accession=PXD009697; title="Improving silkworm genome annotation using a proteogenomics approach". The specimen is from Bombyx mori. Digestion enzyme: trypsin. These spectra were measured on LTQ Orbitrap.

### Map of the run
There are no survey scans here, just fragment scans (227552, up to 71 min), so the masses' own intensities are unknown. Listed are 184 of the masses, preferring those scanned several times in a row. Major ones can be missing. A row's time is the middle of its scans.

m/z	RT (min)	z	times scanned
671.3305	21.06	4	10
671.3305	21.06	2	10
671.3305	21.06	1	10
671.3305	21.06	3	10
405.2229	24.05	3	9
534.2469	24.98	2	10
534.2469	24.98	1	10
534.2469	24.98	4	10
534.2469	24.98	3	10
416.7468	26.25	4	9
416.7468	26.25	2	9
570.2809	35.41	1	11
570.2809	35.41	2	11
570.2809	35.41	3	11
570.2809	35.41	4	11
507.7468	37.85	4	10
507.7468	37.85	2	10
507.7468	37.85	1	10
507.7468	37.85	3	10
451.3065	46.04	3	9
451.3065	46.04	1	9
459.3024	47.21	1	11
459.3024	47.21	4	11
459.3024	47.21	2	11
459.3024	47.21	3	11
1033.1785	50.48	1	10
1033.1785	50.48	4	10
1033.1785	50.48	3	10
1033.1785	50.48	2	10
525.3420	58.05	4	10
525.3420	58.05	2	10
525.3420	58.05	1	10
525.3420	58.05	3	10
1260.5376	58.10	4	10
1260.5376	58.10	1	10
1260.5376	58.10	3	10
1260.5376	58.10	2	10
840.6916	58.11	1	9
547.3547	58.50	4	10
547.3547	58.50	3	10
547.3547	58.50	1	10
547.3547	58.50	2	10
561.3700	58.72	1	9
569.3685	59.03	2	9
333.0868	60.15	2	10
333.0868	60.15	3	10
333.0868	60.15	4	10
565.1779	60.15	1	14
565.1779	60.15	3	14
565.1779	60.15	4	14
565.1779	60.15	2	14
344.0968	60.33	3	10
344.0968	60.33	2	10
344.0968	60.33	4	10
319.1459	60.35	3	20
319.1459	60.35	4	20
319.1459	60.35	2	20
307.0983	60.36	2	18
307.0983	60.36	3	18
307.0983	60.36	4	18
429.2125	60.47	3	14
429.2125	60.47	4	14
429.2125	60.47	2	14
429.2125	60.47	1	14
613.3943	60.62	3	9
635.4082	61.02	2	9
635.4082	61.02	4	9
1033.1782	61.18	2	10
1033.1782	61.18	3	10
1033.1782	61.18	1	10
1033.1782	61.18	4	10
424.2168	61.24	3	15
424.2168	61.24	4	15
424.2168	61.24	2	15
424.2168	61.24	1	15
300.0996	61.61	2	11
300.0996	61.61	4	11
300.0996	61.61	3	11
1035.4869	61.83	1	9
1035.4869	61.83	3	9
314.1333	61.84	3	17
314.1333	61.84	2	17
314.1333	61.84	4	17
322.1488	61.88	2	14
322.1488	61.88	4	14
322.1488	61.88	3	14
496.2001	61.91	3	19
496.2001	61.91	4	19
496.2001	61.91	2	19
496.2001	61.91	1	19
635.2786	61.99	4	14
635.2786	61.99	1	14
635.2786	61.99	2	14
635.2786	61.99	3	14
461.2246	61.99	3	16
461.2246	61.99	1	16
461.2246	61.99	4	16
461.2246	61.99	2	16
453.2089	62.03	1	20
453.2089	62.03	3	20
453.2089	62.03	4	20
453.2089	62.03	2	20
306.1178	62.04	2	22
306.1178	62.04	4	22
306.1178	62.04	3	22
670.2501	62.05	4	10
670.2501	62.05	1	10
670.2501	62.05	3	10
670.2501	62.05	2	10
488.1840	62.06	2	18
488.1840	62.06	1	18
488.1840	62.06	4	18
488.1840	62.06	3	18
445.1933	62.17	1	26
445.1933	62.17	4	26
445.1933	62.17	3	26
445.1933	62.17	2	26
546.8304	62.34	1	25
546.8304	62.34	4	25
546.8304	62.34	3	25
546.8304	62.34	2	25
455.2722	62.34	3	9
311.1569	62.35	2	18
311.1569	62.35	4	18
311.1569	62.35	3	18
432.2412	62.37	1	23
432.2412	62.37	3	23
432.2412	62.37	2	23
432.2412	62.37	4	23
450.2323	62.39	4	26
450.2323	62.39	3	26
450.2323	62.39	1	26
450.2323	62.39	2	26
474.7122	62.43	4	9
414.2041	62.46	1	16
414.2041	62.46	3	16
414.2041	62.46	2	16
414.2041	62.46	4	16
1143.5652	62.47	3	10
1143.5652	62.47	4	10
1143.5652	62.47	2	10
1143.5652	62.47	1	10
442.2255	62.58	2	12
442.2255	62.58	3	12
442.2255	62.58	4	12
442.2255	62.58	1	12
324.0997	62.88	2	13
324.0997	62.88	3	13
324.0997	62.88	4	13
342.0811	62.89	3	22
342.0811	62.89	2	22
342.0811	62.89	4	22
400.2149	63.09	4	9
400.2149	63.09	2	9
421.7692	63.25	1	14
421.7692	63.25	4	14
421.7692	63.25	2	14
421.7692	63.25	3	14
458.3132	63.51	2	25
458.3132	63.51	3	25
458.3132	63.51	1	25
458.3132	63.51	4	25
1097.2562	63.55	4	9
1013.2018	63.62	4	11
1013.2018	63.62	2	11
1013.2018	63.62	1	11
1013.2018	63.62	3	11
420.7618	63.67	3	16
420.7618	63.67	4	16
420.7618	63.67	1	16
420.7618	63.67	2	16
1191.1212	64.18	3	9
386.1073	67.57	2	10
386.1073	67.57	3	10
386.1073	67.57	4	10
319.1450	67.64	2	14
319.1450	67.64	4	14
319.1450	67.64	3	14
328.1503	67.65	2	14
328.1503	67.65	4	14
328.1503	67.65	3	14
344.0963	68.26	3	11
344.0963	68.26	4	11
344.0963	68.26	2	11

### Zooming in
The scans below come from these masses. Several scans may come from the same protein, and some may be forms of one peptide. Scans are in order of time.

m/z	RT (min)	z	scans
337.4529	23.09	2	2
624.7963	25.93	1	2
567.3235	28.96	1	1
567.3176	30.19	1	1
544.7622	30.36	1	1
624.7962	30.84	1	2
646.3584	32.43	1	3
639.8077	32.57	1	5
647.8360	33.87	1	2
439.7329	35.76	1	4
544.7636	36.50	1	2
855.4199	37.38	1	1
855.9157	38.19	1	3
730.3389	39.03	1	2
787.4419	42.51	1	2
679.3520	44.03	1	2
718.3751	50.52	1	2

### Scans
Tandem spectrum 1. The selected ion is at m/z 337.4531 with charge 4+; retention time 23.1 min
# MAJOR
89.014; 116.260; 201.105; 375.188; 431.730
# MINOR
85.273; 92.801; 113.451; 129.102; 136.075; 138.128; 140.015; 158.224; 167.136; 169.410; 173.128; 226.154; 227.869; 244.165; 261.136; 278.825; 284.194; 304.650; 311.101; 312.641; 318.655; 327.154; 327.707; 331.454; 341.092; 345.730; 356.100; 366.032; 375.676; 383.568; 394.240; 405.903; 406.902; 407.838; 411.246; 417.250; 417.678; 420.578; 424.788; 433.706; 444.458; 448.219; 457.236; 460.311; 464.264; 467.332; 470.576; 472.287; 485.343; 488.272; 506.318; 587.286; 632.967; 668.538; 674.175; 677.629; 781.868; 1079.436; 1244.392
Marked peaks:
m/z 244.165: y2 +PK
m/z 485.343: y4 +LK
m/z 424.788: y7++ +HLL
m/z 506.318: y8++ +Y
m/z 383.568: y9+++ +H
m/z 417.250: y10+++ +T
m/z 375.188: b6++
m/z 431.730: b7++ +L
m/z 488.272: b8++ +L
m/z 129.102: y1-H2O
m/z 226.154: y2-H2O
m/z 467.332: y4-H2O
m/z 136.075: imm. Y
Best candidate: PTHYHLLLKPK
Confidence: secure
From: protein-tyrosine-phosphatase (A0A8R1WPE9)

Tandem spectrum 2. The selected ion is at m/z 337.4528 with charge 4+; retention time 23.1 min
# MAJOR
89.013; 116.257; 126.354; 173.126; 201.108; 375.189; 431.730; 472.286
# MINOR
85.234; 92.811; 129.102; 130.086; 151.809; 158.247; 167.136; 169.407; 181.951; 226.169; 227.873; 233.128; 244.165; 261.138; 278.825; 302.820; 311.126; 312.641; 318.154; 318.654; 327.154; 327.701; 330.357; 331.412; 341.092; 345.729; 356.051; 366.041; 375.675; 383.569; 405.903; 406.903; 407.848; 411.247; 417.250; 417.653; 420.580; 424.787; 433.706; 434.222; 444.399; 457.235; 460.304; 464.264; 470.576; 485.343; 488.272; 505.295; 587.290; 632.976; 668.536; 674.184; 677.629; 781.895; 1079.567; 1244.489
The same precursor as scan 1 and at about the same time. Recurring here: that scan's b6++, b7++, b8++, y2, y4, y7++, y9+++ and y10+++.
Marked peaks:
m/z 244.165: y2 +PK
m/z 485.343: y4 +LK
m/z 424.787: y7++ +HLL
m/z 383.569: y9+++ +HY
m/z 417.250: y10+++ +T
m/z 375.189: b6++
m/z 431.730: b7++ +L
m/z 488.272: b8++ +L
m/z 129.102: y1-H2O
m/z 130.086: y1-NH3
m/z 318.154: b3-H2O
Best candidate: PTHYHLLLKPK
Confidence: secure
From: protein-tyrosine-phosphatase (A0A8R1WPE9)

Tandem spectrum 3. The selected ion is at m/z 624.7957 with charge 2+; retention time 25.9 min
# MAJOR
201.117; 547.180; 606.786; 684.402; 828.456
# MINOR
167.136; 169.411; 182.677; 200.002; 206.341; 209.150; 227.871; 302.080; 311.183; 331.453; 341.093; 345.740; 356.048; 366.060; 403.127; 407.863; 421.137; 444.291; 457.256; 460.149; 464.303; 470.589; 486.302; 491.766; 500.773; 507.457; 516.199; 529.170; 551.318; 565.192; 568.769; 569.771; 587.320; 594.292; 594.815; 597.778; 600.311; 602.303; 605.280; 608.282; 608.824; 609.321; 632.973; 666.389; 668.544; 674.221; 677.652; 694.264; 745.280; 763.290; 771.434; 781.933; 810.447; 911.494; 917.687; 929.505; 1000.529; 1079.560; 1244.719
Marked peaks:
m/z 486.302: y4
m/z 684.402: y6 +PT
m/z 771.434: y7 +S
m/z 828.456: y8 +G
m/z 929.505: y9 +T
m/z 500.773: y10++ +A
m/z 421.137: b4
m/z 565.192: b6 +GS
m/z 763.290: b8 +PT
m/z 666.389: y6-H2O
m/z 810.447: y8-H2O
m/z 911.494: y9-H2O
m/z 491.766: y10-H2O++
m/z 302.080: b3-H2O
m/z 403.127: b4-H2O
m/z 460.149: b5-H2O
m/z 547.180: b6-H2O
m/z 745.280: b8-H2O
Best candidate: C[+58.0055]SATGSPTPTIR
Confidence: probable
From: protein-tyrosine-phosphatase (A0A8R1WPE9)

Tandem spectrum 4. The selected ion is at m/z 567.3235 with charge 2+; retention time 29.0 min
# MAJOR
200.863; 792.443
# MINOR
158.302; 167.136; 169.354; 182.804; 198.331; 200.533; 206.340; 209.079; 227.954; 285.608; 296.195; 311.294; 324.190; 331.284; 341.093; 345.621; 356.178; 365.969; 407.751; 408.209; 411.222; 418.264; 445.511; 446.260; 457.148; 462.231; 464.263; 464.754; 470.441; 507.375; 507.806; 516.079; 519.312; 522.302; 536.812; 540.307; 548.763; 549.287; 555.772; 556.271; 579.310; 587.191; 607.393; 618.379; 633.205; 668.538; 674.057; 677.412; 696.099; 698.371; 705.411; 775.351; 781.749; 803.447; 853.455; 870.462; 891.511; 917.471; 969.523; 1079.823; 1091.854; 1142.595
Marked peaks:
m/z 418.264: y4
m/z 519.312: y5 +T
m/z 618.379: y6 +V
m/z 705.411: y7 +S
m/z 792.443: y8 +S
m/z 891.511: y9 +V
m/z 446.260: y9++
m/z 324.190: b3-H2O
m/z 411.222: b4-H2O
m/z 698.371: b7-H2O
m/z 870.462: b9-H2O
m/z 969.523: b10-H2O
Best candidate: ELVSSVTTAVK
Confidence: secure
From: protein-tyrosine-phosphatase (A0A8R1WPE9)

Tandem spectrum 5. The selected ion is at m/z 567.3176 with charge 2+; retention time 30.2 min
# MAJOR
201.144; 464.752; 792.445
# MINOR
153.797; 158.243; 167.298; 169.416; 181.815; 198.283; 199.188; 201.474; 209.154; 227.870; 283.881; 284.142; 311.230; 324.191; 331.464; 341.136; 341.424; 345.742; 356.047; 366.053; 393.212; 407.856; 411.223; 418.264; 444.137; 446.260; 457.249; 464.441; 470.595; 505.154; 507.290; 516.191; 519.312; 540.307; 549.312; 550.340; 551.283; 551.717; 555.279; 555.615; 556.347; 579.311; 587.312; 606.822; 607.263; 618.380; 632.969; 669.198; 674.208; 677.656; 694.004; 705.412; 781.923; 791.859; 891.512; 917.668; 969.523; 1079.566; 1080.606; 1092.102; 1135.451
The same precursor as scan 4. Shared peaks include that scan's y4, y5, y6, y7, y8, y9 and y9++.
Marked peaks:
m/z 418.264: y4
m/z 519.312: y5 +T
m/z 618.380: y6 +V
m/z 705.412: y7 +S
m/z 792.445: y8 +S
m/z 891.512: y9 +V
m/z 446.260: y9++
m/z 324.191: b3-H2O
m/z 411.223: b4-H2O
m/z 969.523: b10-H2O
Best candidate: ELVSSVTTAVK
Confidence: probable
From: protein-tyrosine-phosphatase (A0A8R1WPE9)

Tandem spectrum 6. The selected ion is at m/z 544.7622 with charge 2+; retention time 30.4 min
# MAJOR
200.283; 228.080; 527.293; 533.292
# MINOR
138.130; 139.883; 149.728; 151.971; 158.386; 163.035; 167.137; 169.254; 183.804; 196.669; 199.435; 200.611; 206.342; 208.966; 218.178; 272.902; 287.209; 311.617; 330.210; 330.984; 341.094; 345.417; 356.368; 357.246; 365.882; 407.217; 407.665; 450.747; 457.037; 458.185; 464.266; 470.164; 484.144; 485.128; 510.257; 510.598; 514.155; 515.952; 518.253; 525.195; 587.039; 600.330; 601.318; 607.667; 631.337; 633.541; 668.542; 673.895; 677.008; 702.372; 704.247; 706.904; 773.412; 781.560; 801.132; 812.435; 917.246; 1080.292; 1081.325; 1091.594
Marked peaks:
m/z 518.253: y4
m/z 631.337: y5 +I
m/z 702.372: y6 +A
m/z 773.412: y7 +A
m/z 458.185: b5
Best candidate: N(+0.98)AEAAIDIN(+0.98)R
Confidence: uncertain
From: Antibacterial peptide (bglov2, Q2WGL0), if the peptide is right

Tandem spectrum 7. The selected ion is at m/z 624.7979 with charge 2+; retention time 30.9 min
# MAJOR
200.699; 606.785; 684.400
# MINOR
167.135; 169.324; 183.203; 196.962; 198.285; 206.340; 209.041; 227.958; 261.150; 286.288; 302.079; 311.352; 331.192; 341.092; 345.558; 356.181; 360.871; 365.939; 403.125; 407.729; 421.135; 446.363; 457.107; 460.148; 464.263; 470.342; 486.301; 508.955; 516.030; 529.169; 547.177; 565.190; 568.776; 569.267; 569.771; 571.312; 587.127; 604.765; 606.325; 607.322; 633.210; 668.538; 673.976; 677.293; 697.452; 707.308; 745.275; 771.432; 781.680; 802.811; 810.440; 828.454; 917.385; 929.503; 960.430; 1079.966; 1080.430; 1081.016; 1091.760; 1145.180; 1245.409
The same precursor as scan 3, but 5 min later. Shared peaks include scan 3's b4, b6, y4, y6, y7, y8 and y9.
Marked peaks:
m/z 486.301: y4
m/z 684.400: y6 +PT
m/z 771.432: y7 +S
m/z 828.454: y8 +G
m/z 929.503: y9 +T
m/z 421.135: b4
m/z 565.190: b6 +GS
m/z 810.440: y8-H2O
m/z 302.079: b3-H2O
m/z 403.125: b4-H2O
m/z 460.148: b5-H2O
m/z 547.177: b6-H2O
m/z 745.275: b8-H2O
Best candidate: C[+58.0055]SATGSPTPTIR
Confidence: probable
From: protein-tyrosine-phosphatase (A0A8R1WPE9)

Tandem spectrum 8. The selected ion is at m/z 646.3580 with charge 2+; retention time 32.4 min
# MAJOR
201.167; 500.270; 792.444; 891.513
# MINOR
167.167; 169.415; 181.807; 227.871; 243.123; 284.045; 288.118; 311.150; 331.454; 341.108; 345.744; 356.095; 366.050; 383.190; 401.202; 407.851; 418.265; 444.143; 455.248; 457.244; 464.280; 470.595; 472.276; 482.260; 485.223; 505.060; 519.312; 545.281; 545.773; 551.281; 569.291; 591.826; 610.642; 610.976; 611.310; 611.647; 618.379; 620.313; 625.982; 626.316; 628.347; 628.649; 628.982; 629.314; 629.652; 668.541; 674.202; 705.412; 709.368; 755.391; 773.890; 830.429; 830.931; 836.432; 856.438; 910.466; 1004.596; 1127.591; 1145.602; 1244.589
Against scan 4, this peptide measures about 158.07 Da heavier. Shared peaks include scan 4's y4, y5, y6, y7, y8 and y9.
Marked peaks:
m/z 418.265: y4
m/z 519.312: y5 +T
m/z 618.379: y6 +V
m/z 705.412: y7 +S
m/z 792.444: y8 +S
m/z 891.513: y9 +V
m/z 1004.596: y10 +L
m/z 288.118: b3 +TGE
m/z 401.202: b4 +L
m/z 500.270: b5 +V
m/z 1145.602: b12
m/z 383.190: b4-H2O
m/z 482.260: b5-H2O
m/z 569.291: b6-H2O
m/z 755.391: b8-H2O
m/z 856.438: b9-H2O
m/z 1127.591: b12-H2O
m/z 472.276: a5
Best candidate: TGELVSSVTTAVK
Confidence: secure
From: protein-tyrosine-phosphatase (A0A8R1WPE9)

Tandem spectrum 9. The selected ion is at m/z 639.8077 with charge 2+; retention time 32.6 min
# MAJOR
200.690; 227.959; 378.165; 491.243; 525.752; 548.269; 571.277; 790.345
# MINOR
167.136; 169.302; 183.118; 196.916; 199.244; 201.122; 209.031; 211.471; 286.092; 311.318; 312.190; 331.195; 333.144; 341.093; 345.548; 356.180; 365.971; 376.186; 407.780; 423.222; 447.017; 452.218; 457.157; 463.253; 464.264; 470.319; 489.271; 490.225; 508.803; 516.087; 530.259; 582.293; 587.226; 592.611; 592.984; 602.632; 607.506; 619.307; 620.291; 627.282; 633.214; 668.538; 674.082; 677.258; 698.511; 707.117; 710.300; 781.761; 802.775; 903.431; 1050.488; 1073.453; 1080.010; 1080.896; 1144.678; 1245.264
Marked peaks:
m/z 490.225: y4
m/z 627.282: y5 +H
m/z 790.345: y6 +Y
m/z 903.431: y7 +I
m/z 452.218: y7++
m/z 1050.488: y8 +F
m/z 525.752: y8++
m/z 582.293: y9++ +I
m/z 376.186: b3 +DIF
m/z 489.271: b4 +I
m/z 201.122: a2
Best candidate: DIFIYHEGER
Confidence: secure
From: Arylphorin (733005, Q1HPP4)

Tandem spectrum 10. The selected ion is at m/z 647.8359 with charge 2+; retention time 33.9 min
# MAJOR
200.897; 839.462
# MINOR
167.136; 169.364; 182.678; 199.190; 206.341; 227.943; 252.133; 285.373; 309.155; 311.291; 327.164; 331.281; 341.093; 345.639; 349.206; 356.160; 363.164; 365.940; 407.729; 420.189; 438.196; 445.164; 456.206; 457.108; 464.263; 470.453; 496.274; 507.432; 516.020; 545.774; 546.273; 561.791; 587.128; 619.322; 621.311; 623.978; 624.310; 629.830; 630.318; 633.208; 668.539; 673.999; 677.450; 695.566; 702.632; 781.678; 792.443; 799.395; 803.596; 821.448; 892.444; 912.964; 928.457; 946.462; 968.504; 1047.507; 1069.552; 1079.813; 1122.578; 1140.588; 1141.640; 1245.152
Marked peaks:
m/z 349.206: y3 +TTK
m/z 496.274: y4 +F
m/z 839.462: y7 +PVF
m/z 968.504: y8 +E
m/z 1069.552: y9 +T
m/z 1140.588: y10 +A
m/z 619.322: y11++ +P
m/z 327.164: b4
m/z 456.206: b5 +E
m/z 799.395: b8 +PVF
m/z 946.462: b9 +F
m/z 1047.507: b10 +T
m/z 821.448: y7-H2O
m/z 1122.578: y10-H2O
m/z 561.791: y10-H2O++
m/z 309.155: b4-H2O
m/z 438.196: b5-H2O
m/z 928.457: b9-H2O
Best candidate: GPATEPVFFTTK
Confidence: secure
From: protein-tyrosine-phosphatase (A0A8R1WPE9)

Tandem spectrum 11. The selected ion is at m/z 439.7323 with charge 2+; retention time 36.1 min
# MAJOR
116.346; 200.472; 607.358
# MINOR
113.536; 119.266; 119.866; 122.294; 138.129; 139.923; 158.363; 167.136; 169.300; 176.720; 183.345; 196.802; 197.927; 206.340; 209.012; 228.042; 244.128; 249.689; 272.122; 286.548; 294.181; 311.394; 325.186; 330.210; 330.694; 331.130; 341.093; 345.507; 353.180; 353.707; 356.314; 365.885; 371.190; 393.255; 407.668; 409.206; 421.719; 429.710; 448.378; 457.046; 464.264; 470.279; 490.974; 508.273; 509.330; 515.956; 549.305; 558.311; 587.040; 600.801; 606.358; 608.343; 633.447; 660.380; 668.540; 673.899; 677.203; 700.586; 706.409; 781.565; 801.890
Marked peaks:
m/z 294.181: y2 +FK
m/z 409.206: y3 +N(+0.98)
m/z 508.273: y4 +V
m/z 706.409: y6 +VV
m/z 353.707: y6++
m/z 272.122: b3 +GN(+0.98)V
m/z 371.190: b4 +V
m/z 353.180: b4-H2O
m/z 244.128: a3
Best candidate: GN(+0.98)VVVN(+0.98)FK
Confidence: uncertain
From: Uncharacterized protein (A0A8R2DJC1), if the peptide is right

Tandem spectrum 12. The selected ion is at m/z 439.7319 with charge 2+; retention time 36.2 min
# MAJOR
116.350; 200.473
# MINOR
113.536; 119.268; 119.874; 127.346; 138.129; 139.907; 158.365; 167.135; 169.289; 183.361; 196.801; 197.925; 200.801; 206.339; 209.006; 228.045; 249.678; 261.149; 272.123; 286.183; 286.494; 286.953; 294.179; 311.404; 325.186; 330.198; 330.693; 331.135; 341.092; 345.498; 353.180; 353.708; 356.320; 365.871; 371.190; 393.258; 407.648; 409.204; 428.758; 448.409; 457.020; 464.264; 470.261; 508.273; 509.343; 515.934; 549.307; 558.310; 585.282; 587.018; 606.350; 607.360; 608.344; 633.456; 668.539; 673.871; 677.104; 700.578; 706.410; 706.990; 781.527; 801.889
Marked peaks:
m/z 294.179: y2 +FK
m/z 409.204: y3 +N(+0.98)
m/z 508.273: y4 +V
m/z 706.410: y6 +VV
m/z 353.708: y6++
m/z 272.123: b3 +GN(+0.98)V
m/z 371.190: b4 +V
m/z 470.261: b5 +V
m/z 585.282: b6 +N(+0.98)
m/z 353.180: b4-H2O
Best candidate: GN(+0.98)VVVN(+0.98)FK
Confidence: outside chance
From: Uncharacterized protein (A0A8R2DJC1), if the peptide is right

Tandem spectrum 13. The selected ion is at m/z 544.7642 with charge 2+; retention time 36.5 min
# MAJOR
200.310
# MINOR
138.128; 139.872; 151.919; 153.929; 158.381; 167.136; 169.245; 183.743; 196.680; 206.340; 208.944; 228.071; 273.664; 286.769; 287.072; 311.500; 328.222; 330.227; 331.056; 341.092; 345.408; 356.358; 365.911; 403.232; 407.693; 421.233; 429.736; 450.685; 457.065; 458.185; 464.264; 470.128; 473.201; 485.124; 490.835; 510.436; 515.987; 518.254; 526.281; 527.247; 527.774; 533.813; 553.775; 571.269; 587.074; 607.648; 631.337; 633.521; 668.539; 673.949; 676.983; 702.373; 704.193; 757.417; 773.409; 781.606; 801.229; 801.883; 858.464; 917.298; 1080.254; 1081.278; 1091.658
Marked peaks:
m/z 403.232: y3 +IN(+0.98)R
m/z 518.254: y4 +D
m/z 631.337: y5 +I
m/z 702.373: y6 +A
m/z 773.409: y7 +A
m/z 458.185: b5
m/z 571.269: b6 +I
Best candidate: N(+0.98)AEAAIDIN(+0.98)R
Confidence: favoured
From: Antibacterial peptide (bglov2, Q2WGL0), if the peptide is right

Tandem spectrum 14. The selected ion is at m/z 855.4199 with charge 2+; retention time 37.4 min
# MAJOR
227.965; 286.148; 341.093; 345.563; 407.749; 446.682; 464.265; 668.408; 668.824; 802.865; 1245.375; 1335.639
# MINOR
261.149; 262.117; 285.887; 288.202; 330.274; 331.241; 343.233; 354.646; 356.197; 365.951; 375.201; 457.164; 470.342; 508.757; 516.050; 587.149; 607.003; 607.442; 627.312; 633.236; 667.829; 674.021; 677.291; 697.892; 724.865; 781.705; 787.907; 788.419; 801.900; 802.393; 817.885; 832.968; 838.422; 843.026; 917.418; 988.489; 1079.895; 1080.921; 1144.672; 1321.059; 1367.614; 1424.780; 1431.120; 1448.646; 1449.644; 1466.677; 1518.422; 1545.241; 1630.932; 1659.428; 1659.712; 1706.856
Marked peaks:
m/z 343.233: y3 +VPK
m/z 988.489: y9
m/z 1335.639: y12 +PSY
m/z 724.865: y13++ +I
m/z 262.117: b2 +FN
m/z 375.201: b3 +I
m/z 1367.614: b12
m/z 1466.677: b13 +V
m/z 1449.644: b13-NH3
Best candidate: FNIPSYDTQ(+0.98)SNVVPK
Confidence: outside chance
Other contenders: FNIPSYDTQSN(+0.98)VVPK (outside chance)
From: Arylphorin (733005, Q1HPP4), if the peptide is right

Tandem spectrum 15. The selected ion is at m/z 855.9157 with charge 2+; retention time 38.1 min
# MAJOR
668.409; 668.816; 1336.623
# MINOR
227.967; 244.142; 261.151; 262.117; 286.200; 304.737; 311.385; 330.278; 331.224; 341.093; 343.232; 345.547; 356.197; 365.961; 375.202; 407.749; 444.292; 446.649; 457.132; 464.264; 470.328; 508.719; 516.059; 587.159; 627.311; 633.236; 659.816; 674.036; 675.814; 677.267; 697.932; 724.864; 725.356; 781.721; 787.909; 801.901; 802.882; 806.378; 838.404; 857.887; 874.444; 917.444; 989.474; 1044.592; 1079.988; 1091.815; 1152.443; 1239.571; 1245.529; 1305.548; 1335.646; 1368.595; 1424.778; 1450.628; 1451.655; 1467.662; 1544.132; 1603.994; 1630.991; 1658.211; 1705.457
Marked peaks:
m/z 343.232: y3 +VPK
m/z 874.444: y8
m/z 989.474: y9 +D
m/z 1239.571: y11 +SY
m/z 1336.623: y12 +P
m/z 668.816: y12++
m/z 725.356: y13++ +I
m/z 262.117: b2 +FN
m/z 375.202: b3 +I
m/z 1368.595: b12
m/z 1467.662: b13 +V
m/z 659.816: y12-H2O++
m/z 1450.628: b13-NH3
Best candidate: FNIPSYDTQ(+0.98)SN(+0.98)VVPK
Confidence: probable
From: Arylphorin (733005, Q1HPP4)

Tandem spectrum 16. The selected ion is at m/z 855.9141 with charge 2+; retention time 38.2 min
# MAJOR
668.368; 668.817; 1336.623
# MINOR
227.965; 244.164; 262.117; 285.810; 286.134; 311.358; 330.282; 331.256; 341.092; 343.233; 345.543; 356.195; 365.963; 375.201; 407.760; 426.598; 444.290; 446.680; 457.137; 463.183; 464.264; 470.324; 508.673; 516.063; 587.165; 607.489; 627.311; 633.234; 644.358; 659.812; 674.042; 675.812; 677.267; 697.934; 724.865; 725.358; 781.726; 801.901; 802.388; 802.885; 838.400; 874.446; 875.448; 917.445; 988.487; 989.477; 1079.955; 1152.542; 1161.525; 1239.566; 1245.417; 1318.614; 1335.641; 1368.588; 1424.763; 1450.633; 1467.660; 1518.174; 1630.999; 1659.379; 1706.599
The same precursor as scan 15 and at about the same time. Shared peaks include that scan's b13, y3, y8, y9, y11, y12, y12++ and y13++.
Marked peaks:
m/z 244.164: y2 +PK
m/z 343.233: y3 +V
m/z 644.358: y6 +SN(+0.98)V
m/z 874.446: y8 +TQ(+0.98)
m/z 989.477: y9 +D
m/z 1152.542: y10 +Y
m/z 1239.566: y11 +S
m/z 1336.623: y12 +P
m/z 668.817: y12++
m/z 725.358: y13++ +I
m/z 262.117: b2 +FN
m/z 375.201: b3 +I
m/z 1368.588: b12
m/z 1467.660: b13 +V
m/z 1318.614: y12-H2O
m/z 659.812: y12-H2O++
m/z 1450.633: b13-NH3
m/z 463.183: internal PSYD
Best candidate: FNIPSYDTQ(+0.98)SN(+0.98)VVPK
Confidence: probable
From: Arylphorin (733005, Q1HPP4)

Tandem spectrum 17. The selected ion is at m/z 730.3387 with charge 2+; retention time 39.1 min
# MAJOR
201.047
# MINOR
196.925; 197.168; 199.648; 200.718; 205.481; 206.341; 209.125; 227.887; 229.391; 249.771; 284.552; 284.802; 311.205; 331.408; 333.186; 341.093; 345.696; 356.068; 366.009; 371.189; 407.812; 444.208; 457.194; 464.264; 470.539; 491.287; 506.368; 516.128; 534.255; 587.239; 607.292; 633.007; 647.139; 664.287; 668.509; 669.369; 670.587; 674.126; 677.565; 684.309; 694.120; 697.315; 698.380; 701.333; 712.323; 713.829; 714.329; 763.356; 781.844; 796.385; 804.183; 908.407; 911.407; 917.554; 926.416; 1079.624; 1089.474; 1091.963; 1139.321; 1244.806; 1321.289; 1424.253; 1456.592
Marked peaks:
m/z 333.186: y3 +GTR
m/z 664.287: y6 +DSE
m/z 763.356: y7 +V
m/z 926.416: y8 +Y
m/z 1089.474: y9 +Y
m/z 371.189: b4
m/z 534.255: b5 +Y
m/z 697.315: b6 +Y
m/z 796.385: b7 +V
m/z 911.407: b8 +D
m/z 908.407: y8-H2O
Best candidate: GAQ(+0.98)LYYVDSEGTR
Confidence: favoured
From: Proteasome subunit beta (A0A8R2AI95), if the peptide is right

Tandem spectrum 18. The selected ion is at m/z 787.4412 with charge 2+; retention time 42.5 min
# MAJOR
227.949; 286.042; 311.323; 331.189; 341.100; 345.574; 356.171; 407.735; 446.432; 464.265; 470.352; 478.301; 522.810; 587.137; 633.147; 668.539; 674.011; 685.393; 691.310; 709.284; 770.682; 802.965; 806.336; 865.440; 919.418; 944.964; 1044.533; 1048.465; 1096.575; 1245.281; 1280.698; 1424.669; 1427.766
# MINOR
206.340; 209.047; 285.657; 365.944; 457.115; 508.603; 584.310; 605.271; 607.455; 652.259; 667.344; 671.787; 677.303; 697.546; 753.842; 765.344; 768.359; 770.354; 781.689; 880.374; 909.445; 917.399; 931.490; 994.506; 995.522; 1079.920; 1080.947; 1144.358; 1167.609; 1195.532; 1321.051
Marked peaks:
m/z 478.301: y4
m/z 522.810: y9++
m/z 685.393: y12++ +PLD
m/z 1096.575: b10
m/z 1167.609: b11 +A
m/z 584.310: b11++
m/z 1280.698: b12 +L
m/z 1427.766: b13 +F
Best candidate: GFPLDRPVVDALFK
Confidence: favoured
From: Arylphorin (733005, Q1HPP4), if the peptide is right

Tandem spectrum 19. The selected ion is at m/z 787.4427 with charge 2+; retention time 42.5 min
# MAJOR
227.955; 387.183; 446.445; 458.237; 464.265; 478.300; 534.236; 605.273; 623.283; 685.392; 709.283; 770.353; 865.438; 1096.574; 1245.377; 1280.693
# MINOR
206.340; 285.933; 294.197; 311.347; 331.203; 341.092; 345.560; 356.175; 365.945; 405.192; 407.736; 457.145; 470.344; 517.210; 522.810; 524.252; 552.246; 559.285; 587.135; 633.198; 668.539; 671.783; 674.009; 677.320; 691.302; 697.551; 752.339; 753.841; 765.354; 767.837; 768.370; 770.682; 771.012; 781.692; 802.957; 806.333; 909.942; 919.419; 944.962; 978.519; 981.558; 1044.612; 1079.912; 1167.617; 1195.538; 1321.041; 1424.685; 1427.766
Marked peaks:
m/z 478.300: y4
m/z 1044.612: y9
m/z 522.810: y9++
m/z 685.392: y12++ +PLD
m/z 1096.574: b10
m/z 1167.617: b11 +A
m/z 1280.693: b12 +L
m/z 1427.766: b13 +F
Best candidate: GFPLDRPVVDALFK
Confidence: secure
From: Arylphorin (733005, Q1HPP4)

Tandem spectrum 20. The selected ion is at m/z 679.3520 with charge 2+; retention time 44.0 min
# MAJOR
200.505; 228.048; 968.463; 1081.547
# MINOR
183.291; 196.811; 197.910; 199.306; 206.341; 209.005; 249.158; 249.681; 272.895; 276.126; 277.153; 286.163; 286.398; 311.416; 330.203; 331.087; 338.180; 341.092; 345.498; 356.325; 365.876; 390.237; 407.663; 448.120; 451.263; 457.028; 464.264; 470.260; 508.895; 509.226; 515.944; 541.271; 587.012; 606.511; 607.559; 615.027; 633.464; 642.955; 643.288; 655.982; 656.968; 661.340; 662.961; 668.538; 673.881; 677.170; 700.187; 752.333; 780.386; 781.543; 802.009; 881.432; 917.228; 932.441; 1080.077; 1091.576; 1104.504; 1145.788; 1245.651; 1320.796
Marked peaks:
m/z 338.180: y2 +YR
m/z 451.263: y3 +I
m/z 780.386: y6 +N(+0.98)DV
m/z 881.432: y7 +T
m/z 968.463: y8 +S
m/z 1081.547: y9 +L
m/z 277.153: b2 +IY
m/z 390.237: b3 +L
m/z 249.158: a2
Best candidate: IYLSTN(+0.98)DVIYR
Confidence: probable
From: Ommochrome-binding protein (A0A8R1WIS7)

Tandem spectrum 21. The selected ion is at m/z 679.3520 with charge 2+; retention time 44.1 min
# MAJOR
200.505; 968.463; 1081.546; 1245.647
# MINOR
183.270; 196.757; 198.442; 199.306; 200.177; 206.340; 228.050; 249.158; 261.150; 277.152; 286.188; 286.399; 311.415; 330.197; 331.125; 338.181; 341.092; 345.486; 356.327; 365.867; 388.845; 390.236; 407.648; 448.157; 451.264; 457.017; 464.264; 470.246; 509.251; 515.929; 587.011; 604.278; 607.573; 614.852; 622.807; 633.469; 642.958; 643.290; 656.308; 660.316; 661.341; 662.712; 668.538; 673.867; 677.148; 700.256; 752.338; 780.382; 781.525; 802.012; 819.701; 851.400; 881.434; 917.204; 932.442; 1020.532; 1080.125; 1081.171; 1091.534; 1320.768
The same precursor as scan 20 and at about the same time. The peaks in common include scan 20's b2, b3, y2, y3, y6, y7, y8 and y9.
Marked peaks:
m/z 338.181: y2 +YR
m/z 451.264: y3 +I
m/z 780.382: y6 +N(+0.98)DV
m/z 881.434: y7 +T
m/z 968.463: y8 +S
m/z 1081.546: y9 +L
m/z 622.807: y10++ +Y
m/z 277.152: b2 +IY
m/z 390.236: b3 +L
m/z 249.158: a2
Best candidate: IYLSTN(+0.98)DVIYR
Confidence: probable
From: Ommochrome-binding protein (A0A8R1WIS7)

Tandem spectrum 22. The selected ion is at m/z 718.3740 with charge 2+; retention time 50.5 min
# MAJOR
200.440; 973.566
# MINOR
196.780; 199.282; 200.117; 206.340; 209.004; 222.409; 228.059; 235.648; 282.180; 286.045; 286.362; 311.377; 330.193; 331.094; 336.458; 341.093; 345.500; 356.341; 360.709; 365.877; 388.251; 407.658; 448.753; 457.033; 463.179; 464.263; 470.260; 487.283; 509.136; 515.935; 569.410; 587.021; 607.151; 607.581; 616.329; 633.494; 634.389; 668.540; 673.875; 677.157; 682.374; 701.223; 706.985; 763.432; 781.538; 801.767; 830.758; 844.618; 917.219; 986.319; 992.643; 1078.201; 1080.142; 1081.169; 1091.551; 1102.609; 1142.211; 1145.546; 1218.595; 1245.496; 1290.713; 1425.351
Marked peaks:
m/z 388.251: y4
m/z 634.389: y6 +FV
m/z 763.432: y7 +E
m/z 973.566: y9 +PI
m/z 487.283: y9++
m/z 1102.609: y10 +E
m/z 616.329: y11++ +Q(+0.98)
m/z 463.179: b4
m/z 1218.595: b11
Best candidate: GFQ(+0.98)EPIEFVGIAK
Confidence: probable
From: Ommochrome-binding protein (A0A8R1WIS7)

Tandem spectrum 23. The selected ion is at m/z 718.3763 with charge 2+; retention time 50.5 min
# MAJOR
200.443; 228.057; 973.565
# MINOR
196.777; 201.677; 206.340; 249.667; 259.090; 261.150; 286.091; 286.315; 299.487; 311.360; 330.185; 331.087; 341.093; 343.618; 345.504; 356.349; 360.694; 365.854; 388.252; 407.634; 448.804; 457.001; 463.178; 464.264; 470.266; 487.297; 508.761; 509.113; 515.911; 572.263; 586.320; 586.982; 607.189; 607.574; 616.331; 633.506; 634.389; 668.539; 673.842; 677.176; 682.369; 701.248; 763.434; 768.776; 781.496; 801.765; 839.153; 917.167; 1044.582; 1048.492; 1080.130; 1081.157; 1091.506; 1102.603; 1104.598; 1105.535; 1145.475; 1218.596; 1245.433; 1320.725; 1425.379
Same precursor as scan 22 and at about the same time. Recurring here: scan 22's b4, b11, y4, y6, y7, y9, y10 and y11++.
Marked peaks:
m/z 388.252: y4
m/z 634.389: y6 +FV
m/z 763.434: y7 +E
m/z 973.565: y9 +PI
m/z 1102.603: y10 +E
m/z 616.331: y11++ +Q(+0.98)
m/z 463.178: b4
m/z 1048.492: b9
m/z 1218.596: b11 +GI
m/z 586.320: internal PIEFV
Best candidate: GFQ(+0.98)EPIEFVGIAK
Confidence: secure
From: Ommochrome-binding protein (A0A8R1WIS7)

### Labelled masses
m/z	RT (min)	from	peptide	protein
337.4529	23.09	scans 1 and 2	PTHYHLLLKPK	protein-tyrosine-phosphatase (A0A8R1WPE9)
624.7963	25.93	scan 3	C[+58.0055]SATGSPTPTIR	protein-tyrosine-phosphatase (A0A8R1WPE9)
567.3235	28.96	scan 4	ELVSSVTTAVK	protein-tyrosine-phosphatase (A0A8R1WPE9)
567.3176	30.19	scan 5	ELVSSVTTAVK	protein-tyrosine-phosphatase (A0A8R1WPE9)
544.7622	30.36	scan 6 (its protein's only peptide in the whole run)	N(+0.98)AEAAIDIN(+0.98)R (uncertain)	bglov2, if the peptide is right (rests on one peptide)
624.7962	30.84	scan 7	C[+58.0055]SATGSPTPTIR	protein-tyrosine-phosphatase (A0A8R1WPE9)
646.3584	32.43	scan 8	TGELVSSVTTAVK	protein-tyrosine-phosphatase (A0A8R1WPE9)
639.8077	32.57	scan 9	DIFIYHEGER	Arylphorin (Q1HPP4)
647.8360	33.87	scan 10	GPATEPVFFTTK	protein-tyrosine-phosphatase (A0A8R1WPE9)
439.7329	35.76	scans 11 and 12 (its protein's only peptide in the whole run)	GN(+0.98)VVVN(+0.98)FK (only a guess)	Uncharacterized protein (A0A8R2DJC1), if the peptide is right (rests on one peptide)
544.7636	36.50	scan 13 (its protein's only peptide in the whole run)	N(+0.98)AEAAIDIN(+0.98)R (uncertain)	bglov2, if the peptide is right (rests on one peptide)
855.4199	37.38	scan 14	FNIPSYDTQ(+0.98)SNVVPK (only a guess)	Arylphorin (Q1HPP4), if the peptide is right
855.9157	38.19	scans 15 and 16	FNIPSYDTQ(+0.98)SN(+0.98)VVPK	Arylphorin (Q1HPP4)
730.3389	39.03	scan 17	GAQ(+0.98)LYYVDSEGTR (uncertain)	Proteasome subunit beta (A0A8R2AI95), if the peptide is right
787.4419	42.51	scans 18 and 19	GFPLDRPVVDALFK	Arylphorin (Q1HPP4)
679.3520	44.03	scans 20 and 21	IYLSTN(+0.98)DVIYR	Ommochrome-binding protein (A0A8R1WIS7)
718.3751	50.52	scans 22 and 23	GFQ(+0.98)EPIEFVGIAK	Ommochrome-binding protein (A0A8R1WIS7)

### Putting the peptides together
- Scans 1, 2, 3, 4, 5, 7, 8 and 10: 5 peptides of protein-tyrosine-phosphatase (A0A8R1WPE9). These scans cover residues 51-62, 99-111, 147-157 and 198-209 of its 210 residues.
- Scans 9, 15, 16 and 19: 3 peptides of Arylphorin (733005, Q1HPP4). These scans cover residues 653-666, 674-683 and 688-702 of its 703 residues. Scans 14 and 18 may belong here too.
- Scans 20, 21, 22 and 23: 2 peptides of Ommochrome-binding protein (A0A8R1WIS7). These scans cover residues 194-206 and 260-270 of its 279 residues.